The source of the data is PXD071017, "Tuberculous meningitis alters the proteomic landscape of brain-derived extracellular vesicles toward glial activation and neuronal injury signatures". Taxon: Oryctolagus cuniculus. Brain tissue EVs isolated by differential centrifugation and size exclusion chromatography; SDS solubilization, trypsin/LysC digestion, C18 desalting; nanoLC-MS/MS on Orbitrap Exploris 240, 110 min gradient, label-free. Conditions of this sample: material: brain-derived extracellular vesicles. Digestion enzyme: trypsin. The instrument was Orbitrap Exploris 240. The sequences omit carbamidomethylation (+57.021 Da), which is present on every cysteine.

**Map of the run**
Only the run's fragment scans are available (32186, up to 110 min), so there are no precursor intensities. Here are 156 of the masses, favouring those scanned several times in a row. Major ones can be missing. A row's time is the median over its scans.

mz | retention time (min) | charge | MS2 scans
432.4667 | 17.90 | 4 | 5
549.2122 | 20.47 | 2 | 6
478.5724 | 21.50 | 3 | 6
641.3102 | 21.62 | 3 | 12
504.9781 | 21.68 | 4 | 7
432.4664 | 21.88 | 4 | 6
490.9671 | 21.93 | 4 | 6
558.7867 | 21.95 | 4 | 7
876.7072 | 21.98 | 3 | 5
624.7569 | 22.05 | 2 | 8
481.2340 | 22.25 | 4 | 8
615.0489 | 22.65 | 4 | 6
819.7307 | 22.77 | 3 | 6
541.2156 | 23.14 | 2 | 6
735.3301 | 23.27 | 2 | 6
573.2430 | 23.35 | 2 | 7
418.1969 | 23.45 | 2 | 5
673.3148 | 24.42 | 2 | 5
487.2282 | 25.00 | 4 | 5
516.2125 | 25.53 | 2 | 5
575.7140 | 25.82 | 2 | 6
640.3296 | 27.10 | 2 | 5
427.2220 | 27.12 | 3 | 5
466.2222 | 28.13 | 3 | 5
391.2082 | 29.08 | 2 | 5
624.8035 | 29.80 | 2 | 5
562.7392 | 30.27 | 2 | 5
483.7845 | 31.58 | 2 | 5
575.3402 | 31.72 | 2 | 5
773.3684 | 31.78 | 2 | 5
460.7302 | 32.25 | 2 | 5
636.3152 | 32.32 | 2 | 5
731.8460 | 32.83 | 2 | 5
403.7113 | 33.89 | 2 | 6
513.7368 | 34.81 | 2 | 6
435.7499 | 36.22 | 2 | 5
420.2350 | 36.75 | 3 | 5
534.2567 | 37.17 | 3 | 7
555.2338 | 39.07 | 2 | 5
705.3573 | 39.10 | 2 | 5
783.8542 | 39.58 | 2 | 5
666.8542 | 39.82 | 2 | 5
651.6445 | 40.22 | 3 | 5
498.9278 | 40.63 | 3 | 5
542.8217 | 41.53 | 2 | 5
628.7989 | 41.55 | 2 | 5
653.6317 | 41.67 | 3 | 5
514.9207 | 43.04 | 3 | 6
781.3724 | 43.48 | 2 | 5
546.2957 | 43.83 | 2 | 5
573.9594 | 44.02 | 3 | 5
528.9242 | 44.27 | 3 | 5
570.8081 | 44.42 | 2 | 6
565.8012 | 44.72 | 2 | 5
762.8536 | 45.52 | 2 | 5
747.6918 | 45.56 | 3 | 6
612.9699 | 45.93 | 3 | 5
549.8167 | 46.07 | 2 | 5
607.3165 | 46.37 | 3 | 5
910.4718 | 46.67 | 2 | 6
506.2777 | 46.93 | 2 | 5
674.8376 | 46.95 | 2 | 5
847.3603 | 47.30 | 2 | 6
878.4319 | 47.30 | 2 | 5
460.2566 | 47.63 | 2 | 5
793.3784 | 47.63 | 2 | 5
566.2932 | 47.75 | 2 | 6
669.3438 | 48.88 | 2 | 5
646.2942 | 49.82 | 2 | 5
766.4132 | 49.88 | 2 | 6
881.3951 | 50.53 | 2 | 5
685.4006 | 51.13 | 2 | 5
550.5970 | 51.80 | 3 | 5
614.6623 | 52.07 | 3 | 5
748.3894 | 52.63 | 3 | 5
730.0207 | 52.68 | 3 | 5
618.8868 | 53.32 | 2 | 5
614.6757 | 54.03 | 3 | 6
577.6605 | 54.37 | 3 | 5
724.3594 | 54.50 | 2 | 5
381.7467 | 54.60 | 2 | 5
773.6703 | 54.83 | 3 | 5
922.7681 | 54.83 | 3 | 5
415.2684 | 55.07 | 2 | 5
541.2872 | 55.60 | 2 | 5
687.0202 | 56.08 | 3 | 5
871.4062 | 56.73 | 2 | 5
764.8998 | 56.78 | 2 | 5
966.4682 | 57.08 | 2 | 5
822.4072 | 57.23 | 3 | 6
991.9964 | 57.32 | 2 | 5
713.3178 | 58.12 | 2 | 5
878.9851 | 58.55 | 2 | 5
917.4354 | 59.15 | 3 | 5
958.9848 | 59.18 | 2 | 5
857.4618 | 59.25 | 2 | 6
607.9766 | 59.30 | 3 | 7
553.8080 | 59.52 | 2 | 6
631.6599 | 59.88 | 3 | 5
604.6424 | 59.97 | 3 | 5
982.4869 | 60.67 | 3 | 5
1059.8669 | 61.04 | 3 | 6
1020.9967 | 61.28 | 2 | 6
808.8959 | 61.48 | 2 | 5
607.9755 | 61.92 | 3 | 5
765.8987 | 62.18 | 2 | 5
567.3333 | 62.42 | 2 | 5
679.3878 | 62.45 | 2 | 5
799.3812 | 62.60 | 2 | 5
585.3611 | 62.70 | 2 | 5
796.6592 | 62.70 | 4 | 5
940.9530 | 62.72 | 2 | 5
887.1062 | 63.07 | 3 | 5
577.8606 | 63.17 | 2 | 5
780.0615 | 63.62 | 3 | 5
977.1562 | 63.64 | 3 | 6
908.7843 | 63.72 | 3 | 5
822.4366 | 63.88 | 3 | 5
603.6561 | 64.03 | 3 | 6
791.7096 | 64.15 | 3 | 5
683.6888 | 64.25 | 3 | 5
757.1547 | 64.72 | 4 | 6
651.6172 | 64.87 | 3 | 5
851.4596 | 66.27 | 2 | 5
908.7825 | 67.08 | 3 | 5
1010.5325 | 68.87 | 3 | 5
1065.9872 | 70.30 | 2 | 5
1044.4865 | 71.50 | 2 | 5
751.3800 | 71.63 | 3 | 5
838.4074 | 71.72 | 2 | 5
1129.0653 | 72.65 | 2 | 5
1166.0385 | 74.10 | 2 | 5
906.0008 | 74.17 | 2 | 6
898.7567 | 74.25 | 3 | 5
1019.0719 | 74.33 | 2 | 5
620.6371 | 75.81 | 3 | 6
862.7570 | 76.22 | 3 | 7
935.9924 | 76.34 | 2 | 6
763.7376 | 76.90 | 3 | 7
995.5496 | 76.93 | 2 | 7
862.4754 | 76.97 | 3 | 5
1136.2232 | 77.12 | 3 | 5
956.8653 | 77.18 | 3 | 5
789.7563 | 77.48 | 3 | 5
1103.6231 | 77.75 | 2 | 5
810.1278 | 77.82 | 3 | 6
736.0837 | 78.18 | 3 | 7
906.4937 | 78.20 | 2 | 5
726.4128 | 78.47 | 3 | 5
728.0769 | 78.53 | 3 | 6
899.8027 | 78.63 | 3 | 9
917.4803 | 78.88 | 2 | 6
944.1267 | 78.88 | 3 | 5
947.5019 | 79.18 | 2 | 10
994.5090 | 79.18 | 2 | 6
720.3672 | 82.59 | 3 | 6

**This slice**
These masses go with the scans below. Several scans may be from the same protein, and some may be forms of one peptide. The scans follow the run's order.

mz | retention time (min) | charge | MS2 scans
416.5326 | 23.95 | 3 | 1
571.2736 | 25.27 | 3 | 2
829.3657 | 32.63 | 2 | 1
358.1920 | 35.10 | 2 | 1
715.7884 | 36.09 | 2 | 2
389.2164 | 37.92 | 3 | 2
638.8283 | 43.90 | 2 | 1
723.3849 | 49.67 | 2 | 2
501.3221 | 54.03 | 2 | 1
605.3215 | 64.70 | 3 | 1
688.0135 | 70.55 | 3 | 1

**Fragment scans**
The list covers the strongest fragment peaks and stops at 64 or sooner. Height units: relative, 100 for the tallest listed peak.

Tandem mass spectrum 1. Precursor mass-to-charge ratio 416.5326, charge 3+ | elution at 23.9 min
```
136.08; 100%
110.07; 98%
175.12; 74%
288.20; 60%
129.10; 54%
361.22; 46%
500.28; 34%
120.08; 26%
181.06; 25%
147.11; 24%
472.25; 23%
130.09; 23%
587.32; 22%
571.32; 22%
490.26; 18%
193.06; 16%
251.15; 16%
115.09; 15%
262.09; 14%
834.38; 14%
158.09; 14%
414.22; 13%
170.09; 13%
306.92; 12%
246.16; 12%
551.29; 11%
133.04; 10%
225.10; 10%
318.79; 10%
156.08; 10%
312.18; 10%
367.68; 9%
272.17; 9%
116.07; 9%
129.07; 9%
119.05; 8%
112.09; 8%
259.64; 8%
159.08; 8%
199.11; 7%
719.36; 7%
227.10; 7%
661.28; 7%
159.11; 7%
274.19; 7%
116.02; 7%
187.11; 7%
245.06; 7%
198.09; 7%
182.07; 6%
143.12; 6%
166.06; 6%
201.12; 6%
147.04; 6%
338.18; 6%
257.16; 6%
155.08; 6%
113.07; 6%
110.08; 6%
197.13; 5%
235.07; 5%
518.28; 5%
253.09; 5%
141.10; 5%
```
Fragment annotation:
* 175.12 = y1
* 274.19 = y2
* 361.22 = y3
* 490.26 = y4
* 587.32 = y5
* 834.38 = y7
* 414.22 = b3
* 661.28 = b5
* 158.09 = y1-NH3
* 257.16 = y2-NH3
* 472.25 = y4-H2O
* 159.11 = int SV-CO
* 187.11 = int SV
* 199.11 = int PE-CO
* 225.10 = int HS
* 227.10 = int PE
* 251.15 = int LH
* 338.18 = int LHS
* 110.07 = imm(H)
* 112.09 = imm(R-NH3)
* 133.04 = imm(C(cam))
* 136.08 = imm(Y)
Likeliest peptide: YLHSCPESVR
ID confidence: almost certain, 99%
Source protein: 5'-nucleotidase domain-containing protein 1 (NT5DC1, G1SEX9)

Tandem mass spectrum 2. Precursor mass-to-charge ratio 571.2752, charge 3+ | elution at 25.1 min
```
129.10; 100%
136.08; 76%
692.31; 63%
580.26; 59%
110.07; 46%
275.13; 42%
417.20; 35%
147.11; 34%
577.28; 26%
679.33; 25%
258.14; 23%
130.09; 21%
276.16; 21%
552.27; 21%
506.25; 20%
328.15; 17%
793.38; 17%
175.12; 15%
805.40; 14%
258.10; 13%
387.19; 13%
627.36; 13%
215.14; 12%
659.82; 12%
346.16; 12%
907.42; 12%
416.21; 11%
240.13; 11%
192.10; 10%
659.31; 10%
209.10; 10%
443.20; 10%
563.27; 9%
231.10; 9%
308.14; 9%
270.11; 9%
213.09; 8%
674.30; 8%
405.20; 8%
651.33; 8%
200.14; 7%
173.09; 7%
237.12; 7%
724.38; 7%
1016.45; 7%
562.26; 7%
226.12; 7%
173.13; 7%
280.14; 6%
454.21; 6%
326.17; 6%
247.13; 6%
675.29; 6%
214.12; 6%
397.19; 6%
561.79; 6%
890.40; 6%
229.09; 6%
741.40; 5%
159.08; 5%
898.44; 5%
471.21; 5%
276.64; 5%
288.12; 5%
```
Fragment annotation:
* 147.11 = y1
* 276.16 = y2
* 405.20 = y3
* 506.25 = y4
* 577.28 = y5
* 275.13 = b2
* 346.16 = b3
* 417.20 = b4
* 209.10 = b4++
* 580.26 = b5
* 679.33 = b6
* 793.38 = b7
* 397.19 = b7++
* 907.42 = b8
* 454.21 = b8++
* 129.10 = y1-H2O
* 130.09 = y1-NH3
* 258.14 = y2-H2O
* 387.19 = y3-H2O
* 280.14 = y5-H2O++
* 674.30 = y6-NH3
* 328.15 = b3-H2O
* 562.26 = b5-H2O
* 890.40 = b8-NH3
* 247.13 = a2
* 552.27 = a5
* 173.09 = int AT
* 213.09 = int TE-H2O
* 214.12 = int VN
* 229.09 = int NN
* 231.10 = int TE
* 443.20 = int HAAY
* 110.07 = imm(H)
* 136.08 = imm(Y)
Likeliest peptide: HHAAYVNNLNATEEK selected as M+1
ID confidence: highly likely, 90%
Source protein: Superoxide dismutase [Mn], mitochondrial (SOD2, P41982)

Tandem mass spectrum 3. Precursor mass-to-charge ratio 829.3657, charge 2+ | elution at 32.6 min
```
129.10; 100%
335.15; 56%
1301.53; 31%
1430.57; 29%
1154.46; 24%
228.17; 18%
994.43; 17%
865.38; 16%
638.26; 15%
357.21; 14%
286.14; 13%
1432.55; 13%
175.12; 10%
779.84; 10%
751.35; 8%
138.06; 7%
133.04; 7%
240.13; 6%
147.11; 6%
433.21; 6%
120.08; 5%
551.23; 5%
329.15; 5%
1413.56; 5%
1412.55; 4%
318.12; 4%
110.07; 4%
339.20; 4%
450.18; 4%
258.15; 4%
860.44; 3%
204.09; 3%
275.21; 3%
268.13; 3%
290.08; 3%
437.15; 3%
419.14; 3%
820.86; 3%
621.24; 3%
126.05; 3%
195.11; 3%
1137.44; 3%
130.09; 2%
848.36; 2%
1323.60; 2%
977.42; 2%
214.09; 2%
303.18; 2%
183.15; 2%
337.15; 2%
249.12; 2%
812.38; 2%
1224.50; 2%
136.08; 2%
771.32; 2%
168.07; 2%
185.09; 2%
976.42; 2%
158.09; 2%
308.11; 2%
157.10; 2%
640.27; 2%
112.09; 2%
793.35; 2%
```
Fragment annotation:
* 175.12 = y1
* 335.15 = y2
* 450.18 = y3
* 551.23 = y4
* 638.26 = y5
* 751.35 = y6
* 865.38 = y7
* 994.43 = y8
* 1154.46 = y9
* 1301.53 = y10
* 1430.57 = y11
* 779.84 = y12++
* 228.17 = b2
* 357.21 = b3
* 793.35 = b6
* 1323.60 = b11
* 158.09 = y1-NH3
* 318.12 = y2-NH3
* 621.24 = y5-NH3
* 848.36 = y7-NH3
* 976.42 = y8-H2O
* 1137.44 = y9-NH3
* 1412.55 = y11-H2O
* 771.32 = y12-NH3++
* 339.20 = b3-H2O
* 820.86 = precursor-NH3++
* 240.13 = int KE-H2O
* 258.15 = int KE
* 290.08 = int CE
* 308.11 = int FC
* 419.14 = int EFC-H2O
* 437.15 = int EFC
* 112.09 = imm(R-NH3)
* 120.08 = imm(F)
* 133.04 = imm(C(cam))
* 1413.56 = y11-H2O iso1
Likeliest peptide: VKEFCENLSTDCR
ID confidence: almost certain, 99%
Source protein: Protein phosphatase 2 scaffold subunit Aalpha (PPP2R1A, G1TCZ8)

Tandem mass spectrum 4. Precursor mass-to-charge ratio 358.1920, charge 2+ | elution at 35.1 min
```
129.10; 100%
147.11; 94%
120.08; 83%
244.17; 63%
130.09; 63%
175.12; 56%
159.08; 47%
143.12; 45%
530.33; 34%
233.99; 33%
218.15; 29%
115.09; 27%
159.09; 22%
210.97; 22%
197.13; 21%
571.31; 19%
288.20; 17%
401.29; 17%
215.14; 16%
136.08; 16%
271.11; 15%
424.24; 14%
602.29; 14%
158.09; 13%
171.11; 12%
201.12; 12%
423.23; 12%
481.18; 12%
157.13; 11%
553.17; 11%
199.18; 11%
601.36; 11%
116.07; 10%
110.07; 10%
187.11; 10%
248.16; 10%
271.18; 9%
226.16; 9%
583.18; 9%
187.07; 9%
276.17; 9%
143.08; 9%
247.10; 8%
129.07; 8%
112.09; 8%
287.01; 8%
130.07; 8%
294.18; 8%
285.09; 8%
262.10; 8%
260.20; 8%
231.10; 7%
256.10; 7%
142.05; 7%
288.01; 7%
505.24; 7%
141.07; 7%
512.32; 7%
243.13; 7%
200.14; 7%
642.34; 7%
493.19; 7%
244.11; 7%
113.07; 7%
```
Fragment annotation: no ion series assigned
Likeliest peptide: unidentified

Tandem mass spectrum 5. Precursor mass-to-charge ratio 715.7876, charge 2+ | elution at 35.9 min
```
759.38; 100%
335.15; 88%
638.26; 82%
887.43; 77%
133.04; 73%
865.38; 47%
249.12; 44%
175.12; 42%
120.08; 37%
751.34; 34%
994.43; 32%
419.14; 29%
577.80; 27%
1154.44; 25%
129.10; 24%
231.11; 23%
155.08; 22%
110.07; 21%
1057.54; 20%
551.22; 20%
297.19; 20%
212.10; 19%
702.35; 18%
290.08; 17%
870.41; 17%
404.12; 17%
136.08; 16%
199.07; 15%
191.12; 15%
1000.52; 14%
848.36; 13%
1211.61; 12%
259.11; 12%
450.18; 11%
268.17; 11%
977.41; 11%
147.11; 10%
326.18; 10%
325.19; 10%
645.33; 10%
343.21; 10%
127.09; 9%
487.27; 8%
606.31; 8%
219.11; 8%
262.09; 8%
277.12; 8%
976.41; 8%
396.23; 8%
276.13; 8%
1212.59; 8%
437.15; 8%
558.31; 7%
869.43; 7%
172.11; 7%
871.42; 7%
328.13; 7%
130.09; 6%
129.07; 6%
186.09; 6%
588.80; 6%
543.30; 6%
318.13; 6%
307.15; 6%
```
Compared with scan 3, the neutral mass is about 227.16 Da lighter. Shared peaks include scan 3's y1, y2, y3, y4, y5, y6, y7 and y8.
Fragment annotation:
* 175.12 = y1
* 335.15 = y2
* 450.18 = y3
* 551.22 = y4
* 638.26 = y5
* 751.34 = y6
* 865.38 = y7
* 994.43 = y8
* 277.12 = b2
* 437.15 = b3
* 848.36 = y7-NH3
* 976.41 = y8-H2O
* 977.41 = y8-NH3
* 259.11 = b2-H2O
* 419.14 = b3-H2O
* 249.12 = a2
* 262.09 = int CE-CO
* 290.08 = int CE
* 404.12 = int CEN
* 120.08 = imm(F)
* 133.04 = imm(C(cam))
Likeliest peptide: EFCENLSTDCR
ID confidence: almost certain, 99%
Source protein: Protein phosphatase 2 scaffold subunit Aalpha (PPP2R1A, G1TCZ8)
Probably co-isolated: AFGPGLQGGSAGSPAR (2+, m/z 715.36): b2 219.11, b3 276.13, y3 343.21, y5 487.27, y8 702.35, y9 759.38, y10 887.43, y11 1000.52, y12 1057.54, y14 1211.61

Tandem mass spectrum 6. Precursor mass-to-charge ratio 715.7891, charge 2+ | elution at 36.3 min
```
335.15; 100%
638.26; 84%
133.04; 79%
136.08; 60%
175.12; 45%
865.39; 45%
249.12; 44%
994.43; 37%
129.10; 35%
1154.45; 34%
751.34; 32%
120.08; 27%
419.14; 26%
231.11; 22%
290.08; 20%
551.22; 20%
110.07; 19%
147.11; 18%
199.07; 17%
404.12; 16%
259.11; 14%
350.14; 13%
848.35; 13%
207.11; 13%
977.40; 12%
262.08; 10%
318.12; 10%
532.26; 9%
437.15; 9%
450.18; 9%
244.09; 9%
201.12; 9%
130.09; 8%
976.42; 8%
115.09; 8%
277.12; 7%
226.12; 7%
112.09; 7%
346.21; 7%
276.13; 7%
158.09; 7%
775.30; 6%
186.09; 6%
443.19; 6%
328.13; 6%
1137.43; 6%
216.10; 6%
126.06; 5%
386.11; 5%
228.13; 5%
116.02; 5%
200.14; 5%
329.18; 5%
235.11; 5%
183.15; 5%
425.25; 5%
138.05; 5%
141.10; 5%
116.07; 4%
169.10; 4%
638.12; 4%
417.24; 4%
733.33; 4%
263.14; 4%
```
Same precursor as scan 5 and at about the same time. Shared peaks include scan 5's y1, y2, y3, y4, y5, y6, y7 and y8.
Fragment annotation:
* 175.12 = y1
* 335.15 = y2
* 450.18 = y3
* 551.22 = y4
* 638.26 = y5
* 751.34 = y6
* 865.39 = y7
* 994.43 = y8
* 1154.45 = y9
* 277.12 = b2
* 437.15 = b3
* 158.09 = y1-NH3
* 318.12 = y2-NH3
* 733.33 = y6-H2O
* 848.35 = y7-NH3
* 976.42 = y8-H2O
* 977.40 = y8-NH3
* 1137.43 = y9-NH3
* 259.11 = b2-H2O
* 419.14 = b3-H2O
* 775.30 = b6-H2O
* 249.12 = a2
* 200.14 = int NL-CO
* 201.12 = int LS
* 216.10 = int EN-CO
* 228.13 = int NL
* 244.09 = int EN
* 262.08 = int CE-CO
* 290.08 = int CE
* 386.11 = int CEN-H2O
* 404.12 = int CEN
* 112.09 = imm(R-NH3)
* 120.08 = imm(F)
* 133.04 = imm(C(cam))
Likeliest peptide: EFCENLSTDCR
ID confidence: almost certain, 99%
Source protein: Protein phosphatase 2 scaffold subunit Aalpha (PPP2R1A, G1TCZ8)

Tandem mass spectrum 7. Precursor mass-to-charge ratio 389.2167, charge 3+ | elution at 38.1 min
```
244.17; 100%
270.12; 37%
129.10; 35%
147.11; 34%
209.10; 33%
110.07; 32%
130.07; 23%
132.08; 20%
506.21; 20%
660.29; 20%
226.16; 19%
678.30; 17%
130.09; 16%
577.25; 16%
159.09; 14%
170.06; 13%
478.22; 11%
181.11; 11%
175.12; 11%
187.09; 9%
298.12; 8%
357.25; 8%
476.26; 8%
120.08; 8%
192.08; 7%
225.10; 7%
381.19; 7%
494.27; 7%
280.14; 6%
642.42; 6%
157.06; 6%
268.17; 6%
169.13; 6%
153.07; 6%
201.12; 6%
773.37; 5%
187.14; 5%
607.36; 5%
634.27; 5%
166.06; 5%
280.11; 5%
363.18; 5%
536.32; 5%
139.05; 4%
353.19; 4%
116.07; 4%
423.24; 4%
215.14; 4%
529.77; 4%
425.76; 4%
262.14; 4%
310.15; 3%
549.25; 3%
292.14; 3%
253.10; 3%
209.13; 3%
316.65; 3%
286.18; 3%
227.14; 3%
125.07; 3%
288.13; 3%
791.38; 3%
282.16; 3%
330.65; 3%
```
Fragment annotation:
* 147.11 = y1
* 244.17 = y2
* 357.25 = y3
* 642.42 = y6
* 425.76 = y8++
* 129.10 = y1-H2O
* 130.09 = y1-NH3
* 226.16 = y2-H2O
* 227.14 = y2-NH3
* 298.12 = b2-H2O
* 506.21 = b4-H2O
* 577.25 = b5-H2O
* 678.30 = b6-H2O
* 791.38 = b7-H2O
* 288.13 = a2
* 181.11 = int AH-CO
* 187.14 = int TI-CO
* 209.10 = int AH
* 215.14 = int TI
* 268.17 = int ATI-H2O
* 280.14 = int AHA
* 286.18 = int ATI
* 292.14 = int HAT-H2O
* 310.15 = int HAT
* 381.19 = int AHAT
* 423.24 = int HATI
* 110.07 = imm(H)
* 159.09 = imm(W)
Likeliest peptide: EWAHATIIPK
ID confidence: almost certain, 99%
Source protein: Protein phosphatase 2 scaffold subunit Aalpha (PPP2R1A, G1TCZ8)

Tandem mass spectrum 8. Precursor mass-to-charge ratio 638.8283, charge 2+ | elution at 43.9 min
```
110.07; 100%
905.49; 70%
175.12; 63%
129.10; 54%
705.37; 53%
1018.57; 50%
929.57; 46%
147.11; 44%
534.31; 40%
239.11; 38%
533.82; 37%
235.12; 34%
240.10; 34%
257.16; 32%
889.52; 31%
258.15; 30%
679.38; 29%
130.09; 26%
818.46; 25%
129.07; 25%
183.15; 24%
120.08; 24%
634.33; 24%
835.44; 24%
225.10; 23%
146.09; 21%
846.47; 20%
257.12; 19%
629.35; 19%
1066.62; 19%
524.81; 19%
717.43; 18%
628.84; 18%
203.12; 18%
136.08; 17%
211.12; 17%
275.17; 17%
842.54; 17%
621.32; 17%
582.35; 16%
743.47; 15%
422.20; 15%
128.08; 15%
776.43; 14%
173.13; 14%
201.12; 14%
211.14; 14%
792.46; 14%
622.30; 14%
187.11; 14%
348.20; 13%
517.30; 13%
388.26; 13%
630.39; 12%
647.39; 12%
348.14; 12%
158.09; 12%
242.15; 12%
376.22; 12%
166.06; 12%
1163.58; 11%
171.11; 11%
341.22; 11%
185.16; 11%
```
Fragment annotation:
* 147.11 = y1
* 376.22 = y4
* 835.44 = y8
* 1163.58 = y12
* 171.11 = b2
* 129.10 = y1-H2O
* 130.09 = y1-NH3
Likeliest peptide: LGGDVSCLVAGTK
ID confidence: highly likely, 90%
Source protein: Electron transfer flavoprotein subunit alpha, mitochondrial (ETFA, A0A5F9CIA0)
Probably co-isolated: LPHSVLLEIQK (2+, m/z 638.88): b2 211.14, y2 275.17, b3 348.20, y3 388.26, y4 517.30, b6 647.39, y6 743.47, y7 842.54, b8 889.52, y8 929.57, y9 1066.62

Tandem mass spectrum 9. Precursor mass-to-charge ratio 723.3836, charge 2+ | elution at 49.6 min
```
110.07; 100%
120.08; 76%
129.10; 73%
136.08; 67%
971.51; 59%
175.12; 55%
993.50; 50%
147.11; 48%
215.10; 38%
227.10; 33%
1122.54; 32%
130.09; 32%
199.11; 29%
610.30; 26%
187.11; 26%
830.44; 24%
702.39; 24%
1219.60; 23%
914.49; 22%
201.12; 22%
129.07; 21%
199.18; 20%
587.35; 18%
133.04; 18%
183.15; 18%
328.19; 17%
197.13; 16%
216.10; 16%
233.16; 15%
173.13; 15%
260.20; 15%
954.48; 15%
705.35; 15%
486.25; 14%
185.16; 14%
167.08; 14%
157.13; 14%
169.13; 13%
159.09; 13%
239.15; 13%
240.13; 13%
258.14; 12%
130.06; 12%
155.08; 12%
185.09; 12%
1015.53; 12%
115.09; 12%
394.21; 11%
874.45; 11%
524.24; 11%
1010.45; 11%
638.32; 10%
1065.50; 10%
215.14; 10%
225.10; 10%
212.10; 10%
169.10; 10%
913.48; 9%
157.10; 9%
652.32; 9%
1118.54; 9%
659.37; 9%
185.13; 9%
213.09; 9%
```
Fragment annotation:
* 175.12 = y1
* 587.35 = y5
* 702.39 = y6
* 830.44 = y7
* 993.50 = y8
* 1122.54 = y9
* 1219.60 = y10
* 610.30 = y10++
* 199.18 = a2
* 136.08 = imm(Y)
Likeliest peptide: LLPEYQDAEIVR
ID confidence: almost certain, 99%
Source protein: MYG1 exonuclease (MYG1, G1T103)

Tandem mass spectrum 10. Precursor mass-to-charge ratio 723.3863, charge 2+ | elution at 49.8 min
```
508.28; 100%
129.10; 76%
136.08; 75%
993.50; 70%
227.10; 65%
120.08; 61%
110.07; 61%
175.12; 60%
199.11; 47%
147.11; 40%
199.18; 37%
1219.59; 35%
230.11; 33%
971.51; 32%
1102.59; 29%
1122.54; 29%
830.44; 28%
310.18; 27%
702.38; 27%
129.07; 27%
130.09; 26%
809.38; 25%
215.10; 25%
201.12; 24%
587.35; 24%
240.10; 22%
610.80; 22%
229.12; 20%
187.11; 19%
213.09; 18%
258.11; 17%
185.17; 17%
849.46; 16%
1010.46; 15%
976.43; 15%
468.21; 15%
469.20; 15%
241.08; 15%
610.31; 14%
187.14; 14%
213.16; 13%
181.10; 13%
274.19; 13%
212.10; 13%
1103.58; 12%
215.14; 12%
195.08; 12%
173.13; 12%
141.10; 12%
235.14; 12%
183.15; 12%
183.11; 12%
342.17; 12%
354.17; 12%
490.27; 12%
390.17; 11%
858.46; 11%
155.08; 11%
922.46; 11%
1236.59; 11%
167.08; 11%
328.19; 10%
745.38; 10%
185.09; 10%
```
The same precursor as scan 9 and at about the same time. Recurring here: that scan's y1, y5, y6, y7, y8, y9, y10 and y10++.
Fragment annotation:
* 175.12 = y1
* 274.19 = y2
* 587.35 = y5
* 702.38 = y6
* 830.44 = y7
* 993.50 = y8
* 1122.54 = y9
* 1219.59 = y10
* 610.31 = y10++
* 199.18 = a2
* 390.17 = int PEY
* 136.08 = imm(Y)
Likeliest peptide: LLPEYQDAEIVR
ID confidence: almost certain, 99%
Source protein: MYG1 exonuclease (MYG1, G1T103)

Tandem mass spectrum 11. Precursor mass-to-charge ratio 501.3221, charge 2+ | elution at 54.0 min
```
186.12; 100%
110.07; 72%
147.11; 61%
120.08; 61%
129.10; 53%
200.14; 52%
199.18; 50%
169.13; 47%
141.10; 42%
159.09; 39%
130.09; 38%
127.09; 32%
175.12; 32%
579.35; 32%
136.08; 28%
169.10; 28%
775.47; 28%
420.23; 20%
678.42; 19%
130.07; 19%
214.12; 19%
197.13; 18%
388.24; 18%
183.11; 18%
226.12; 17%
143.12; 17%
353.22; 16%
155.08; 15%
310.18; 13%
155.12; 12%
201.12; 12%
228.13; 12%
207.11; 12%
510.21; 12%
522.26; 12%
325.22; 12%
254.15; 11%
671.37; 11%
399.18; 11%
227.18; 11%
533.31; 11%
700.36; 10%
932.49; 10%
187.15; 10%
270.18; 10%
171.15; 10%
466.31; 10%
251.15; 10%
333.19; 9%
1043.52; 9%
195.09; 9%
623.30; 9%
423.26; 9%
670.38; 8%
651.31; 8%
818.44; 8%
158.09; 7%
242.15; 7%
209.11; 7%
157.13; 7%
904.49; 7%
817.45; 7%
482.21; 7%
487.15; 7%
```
Fragment annotation:
* 147.11 = y1
* 310.18 = y2
* 423.26 = y3
* 579.35 = y5
* 678.42 = y6
* 775.47 = y7
* 388.24 = y7++
* 227.18 = b2
* 129.10 = y1-H2O
* 130.09 = y1-NH3
* 199.18 = a2
* 254.15 = int PVG
* 270.18 = int GVL
* 353.22 = int PVGV
* 136.08 = imm(Y)
Likeliest peptide: LLPVGVLYK
ID confidence: almost certain, 99%
Source protein: 6-pyruvoyl tetrahydrobiopterin synthase (PTS, G1SSW4)

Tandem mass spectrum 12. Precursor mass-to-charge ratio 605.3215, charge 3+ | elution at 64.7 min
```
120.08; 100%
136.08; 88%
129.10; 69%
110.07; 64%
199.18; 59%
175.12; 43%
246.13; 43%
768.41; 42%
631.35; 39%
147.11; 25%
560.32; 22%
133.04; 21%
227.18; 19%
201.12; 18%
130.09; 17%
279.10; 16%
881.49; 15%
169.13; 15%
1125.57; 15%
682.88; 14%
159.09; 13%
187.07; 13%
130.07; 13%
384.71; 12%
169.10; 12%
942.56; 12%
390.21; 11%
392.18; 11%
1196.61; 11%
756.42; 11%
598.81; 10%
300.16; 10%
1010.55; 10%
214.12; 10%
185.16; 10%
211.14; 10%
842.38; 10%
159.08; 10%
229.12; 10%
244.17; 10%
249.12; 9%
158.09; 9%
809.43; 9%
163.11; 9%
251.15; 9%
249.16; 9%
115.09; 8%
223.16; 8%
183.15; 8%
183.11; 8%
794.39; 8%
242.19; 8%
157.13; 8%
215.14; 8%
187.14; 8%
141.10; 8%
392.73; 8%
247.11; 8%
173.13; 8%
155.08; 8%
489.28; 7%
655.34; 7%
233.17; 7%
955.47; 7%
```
Fragment annotation:
* 175.12 = y1
* 390.21 = y4
* 489.28 = y5
* 560.32 = y6
* 631.35 = y7
* 768.41 = y8
* 384.71 = y8++
* 881.49 = y9
* 1010.55 = y10
* 1125.57 = y11
* 1196.61 = y12
* 598.81 = y12++
* 655.34 = y13++
* 794.39 = y15++
* 227.18 = b2
* 158.09 = y1-NH3
* 199.18 = a2
* 159.08 = int AS
* 187.07 = int AD
* 223.16 = int LH-CO
* 251.15 = int LH
* 279.10 = int YD
* 300.16 = int DLA
* 110.07 = imm(H)
* 136.08 = imm(Y)
Likeliest peptide: LLYDLADELHAAVGASR
ID confidence: almost certain, 99%
Source protein: Electron transfer flavoprotein subunit alpha, mitochondrial (ETFA, A0A5F9CIA0)

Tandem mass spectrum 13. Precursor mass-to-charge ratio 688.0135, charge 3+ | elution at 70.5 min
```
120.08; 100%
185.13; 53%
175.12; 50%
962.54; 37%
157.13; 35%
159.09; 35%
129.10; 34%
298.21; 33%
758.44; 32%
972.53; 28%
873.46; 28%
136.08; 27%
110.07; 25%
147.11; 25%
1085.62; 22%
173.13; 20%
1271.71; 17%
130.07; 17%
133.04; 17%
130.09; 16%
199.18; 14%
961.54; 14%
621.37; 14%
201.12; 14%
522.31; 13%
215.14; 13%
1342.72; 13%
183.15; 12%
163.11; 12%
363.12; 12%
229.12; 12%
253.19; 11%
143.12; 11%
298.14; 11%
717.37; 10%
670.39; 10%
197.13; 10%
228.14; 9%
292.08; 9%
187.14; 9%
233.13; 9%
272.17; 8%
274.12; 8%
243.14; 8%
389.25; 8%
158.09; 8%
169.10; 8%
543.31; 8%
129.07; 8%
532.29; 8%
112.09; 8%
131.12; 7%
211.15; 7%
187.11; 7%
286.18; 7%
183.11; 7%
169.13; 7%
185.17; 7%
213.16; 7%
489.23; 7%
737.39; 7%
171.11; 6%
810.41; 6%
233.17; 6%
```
Fragment annotation:
* 175.12 = y1
* 522.31 = y4
* 621.37 = y5
* 758.44 = y6
* 873.46 = y7
* 972.53 = y8
* 1085.62 = y9
* 543.31 = y9++
* 1271.71 = y10
* 1342.72 = y11
* 737.39 = y12++
* 229.12 = b2
* 158.09 = y1-NH3
* 298.14 = b3-H2O
* 201.12 = a2
* 363.12 = int CMA
* 110.07 = imm(H)
* 112.09 = imm(R-NH3)
* 133.04 = imm(C(cam))
* 136.08 = imm(Y)
* 159.09 = imm(W)
Likeliest peptide: LN[Deamidated]SLCMAWLVDHVYAIR
ID confidence: highly likely, 95%
Source protein: Protein phosphatase 2 scaffold subunit Aalpha (PPP2R1A, G1TCZ8)

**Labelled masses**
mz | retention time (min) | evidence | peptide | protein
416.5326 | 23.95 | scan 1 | YLHSCPESVR | NT5DC1
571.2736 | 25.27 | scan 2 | HHAAYVNNLNATEEK selected as M+1 | SOD2
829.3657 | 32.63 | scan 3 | VKEFCENLSTDCR | PPP2R1A
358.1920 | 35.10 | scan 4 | unassigned | -
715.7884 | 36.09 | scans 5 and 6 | EFCENLSTDCR | PPP2R1A
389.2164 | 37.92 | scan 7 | EWAHATIIPK | PPP2R1A
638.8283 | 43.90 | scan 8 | LGGDVSCLVAGTK | ETFA
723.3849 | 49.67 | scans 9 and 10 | LLPEYQDAEIVR | MYG1
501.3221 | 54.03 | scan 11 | LLPVGVLYK | PTS
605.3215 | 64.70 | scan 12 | LLYDLADELHAAVGASR | ETFA
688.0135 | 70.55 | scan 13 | LN[Deamidated]SLCMAWLVDHVYAIR | PPP2R1A

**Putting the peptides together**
- Scans 3, 5, 6, 7 and 13: 4 peptides of Protein phosphatase 2 scaffold subunit Aalpha (PPP2R1A, G1TCZ8). These scans cover residues 260-272, 397-413 and 430-439 of its 542 residues.
- Scans 8 and 12: 2 peptides of Electron transfer flavoprotein subunit alpha, mitochondrial (ETFA, A0A5F9CIA0). These scans cover residues 47-59 and 233-249 of its 386 residues.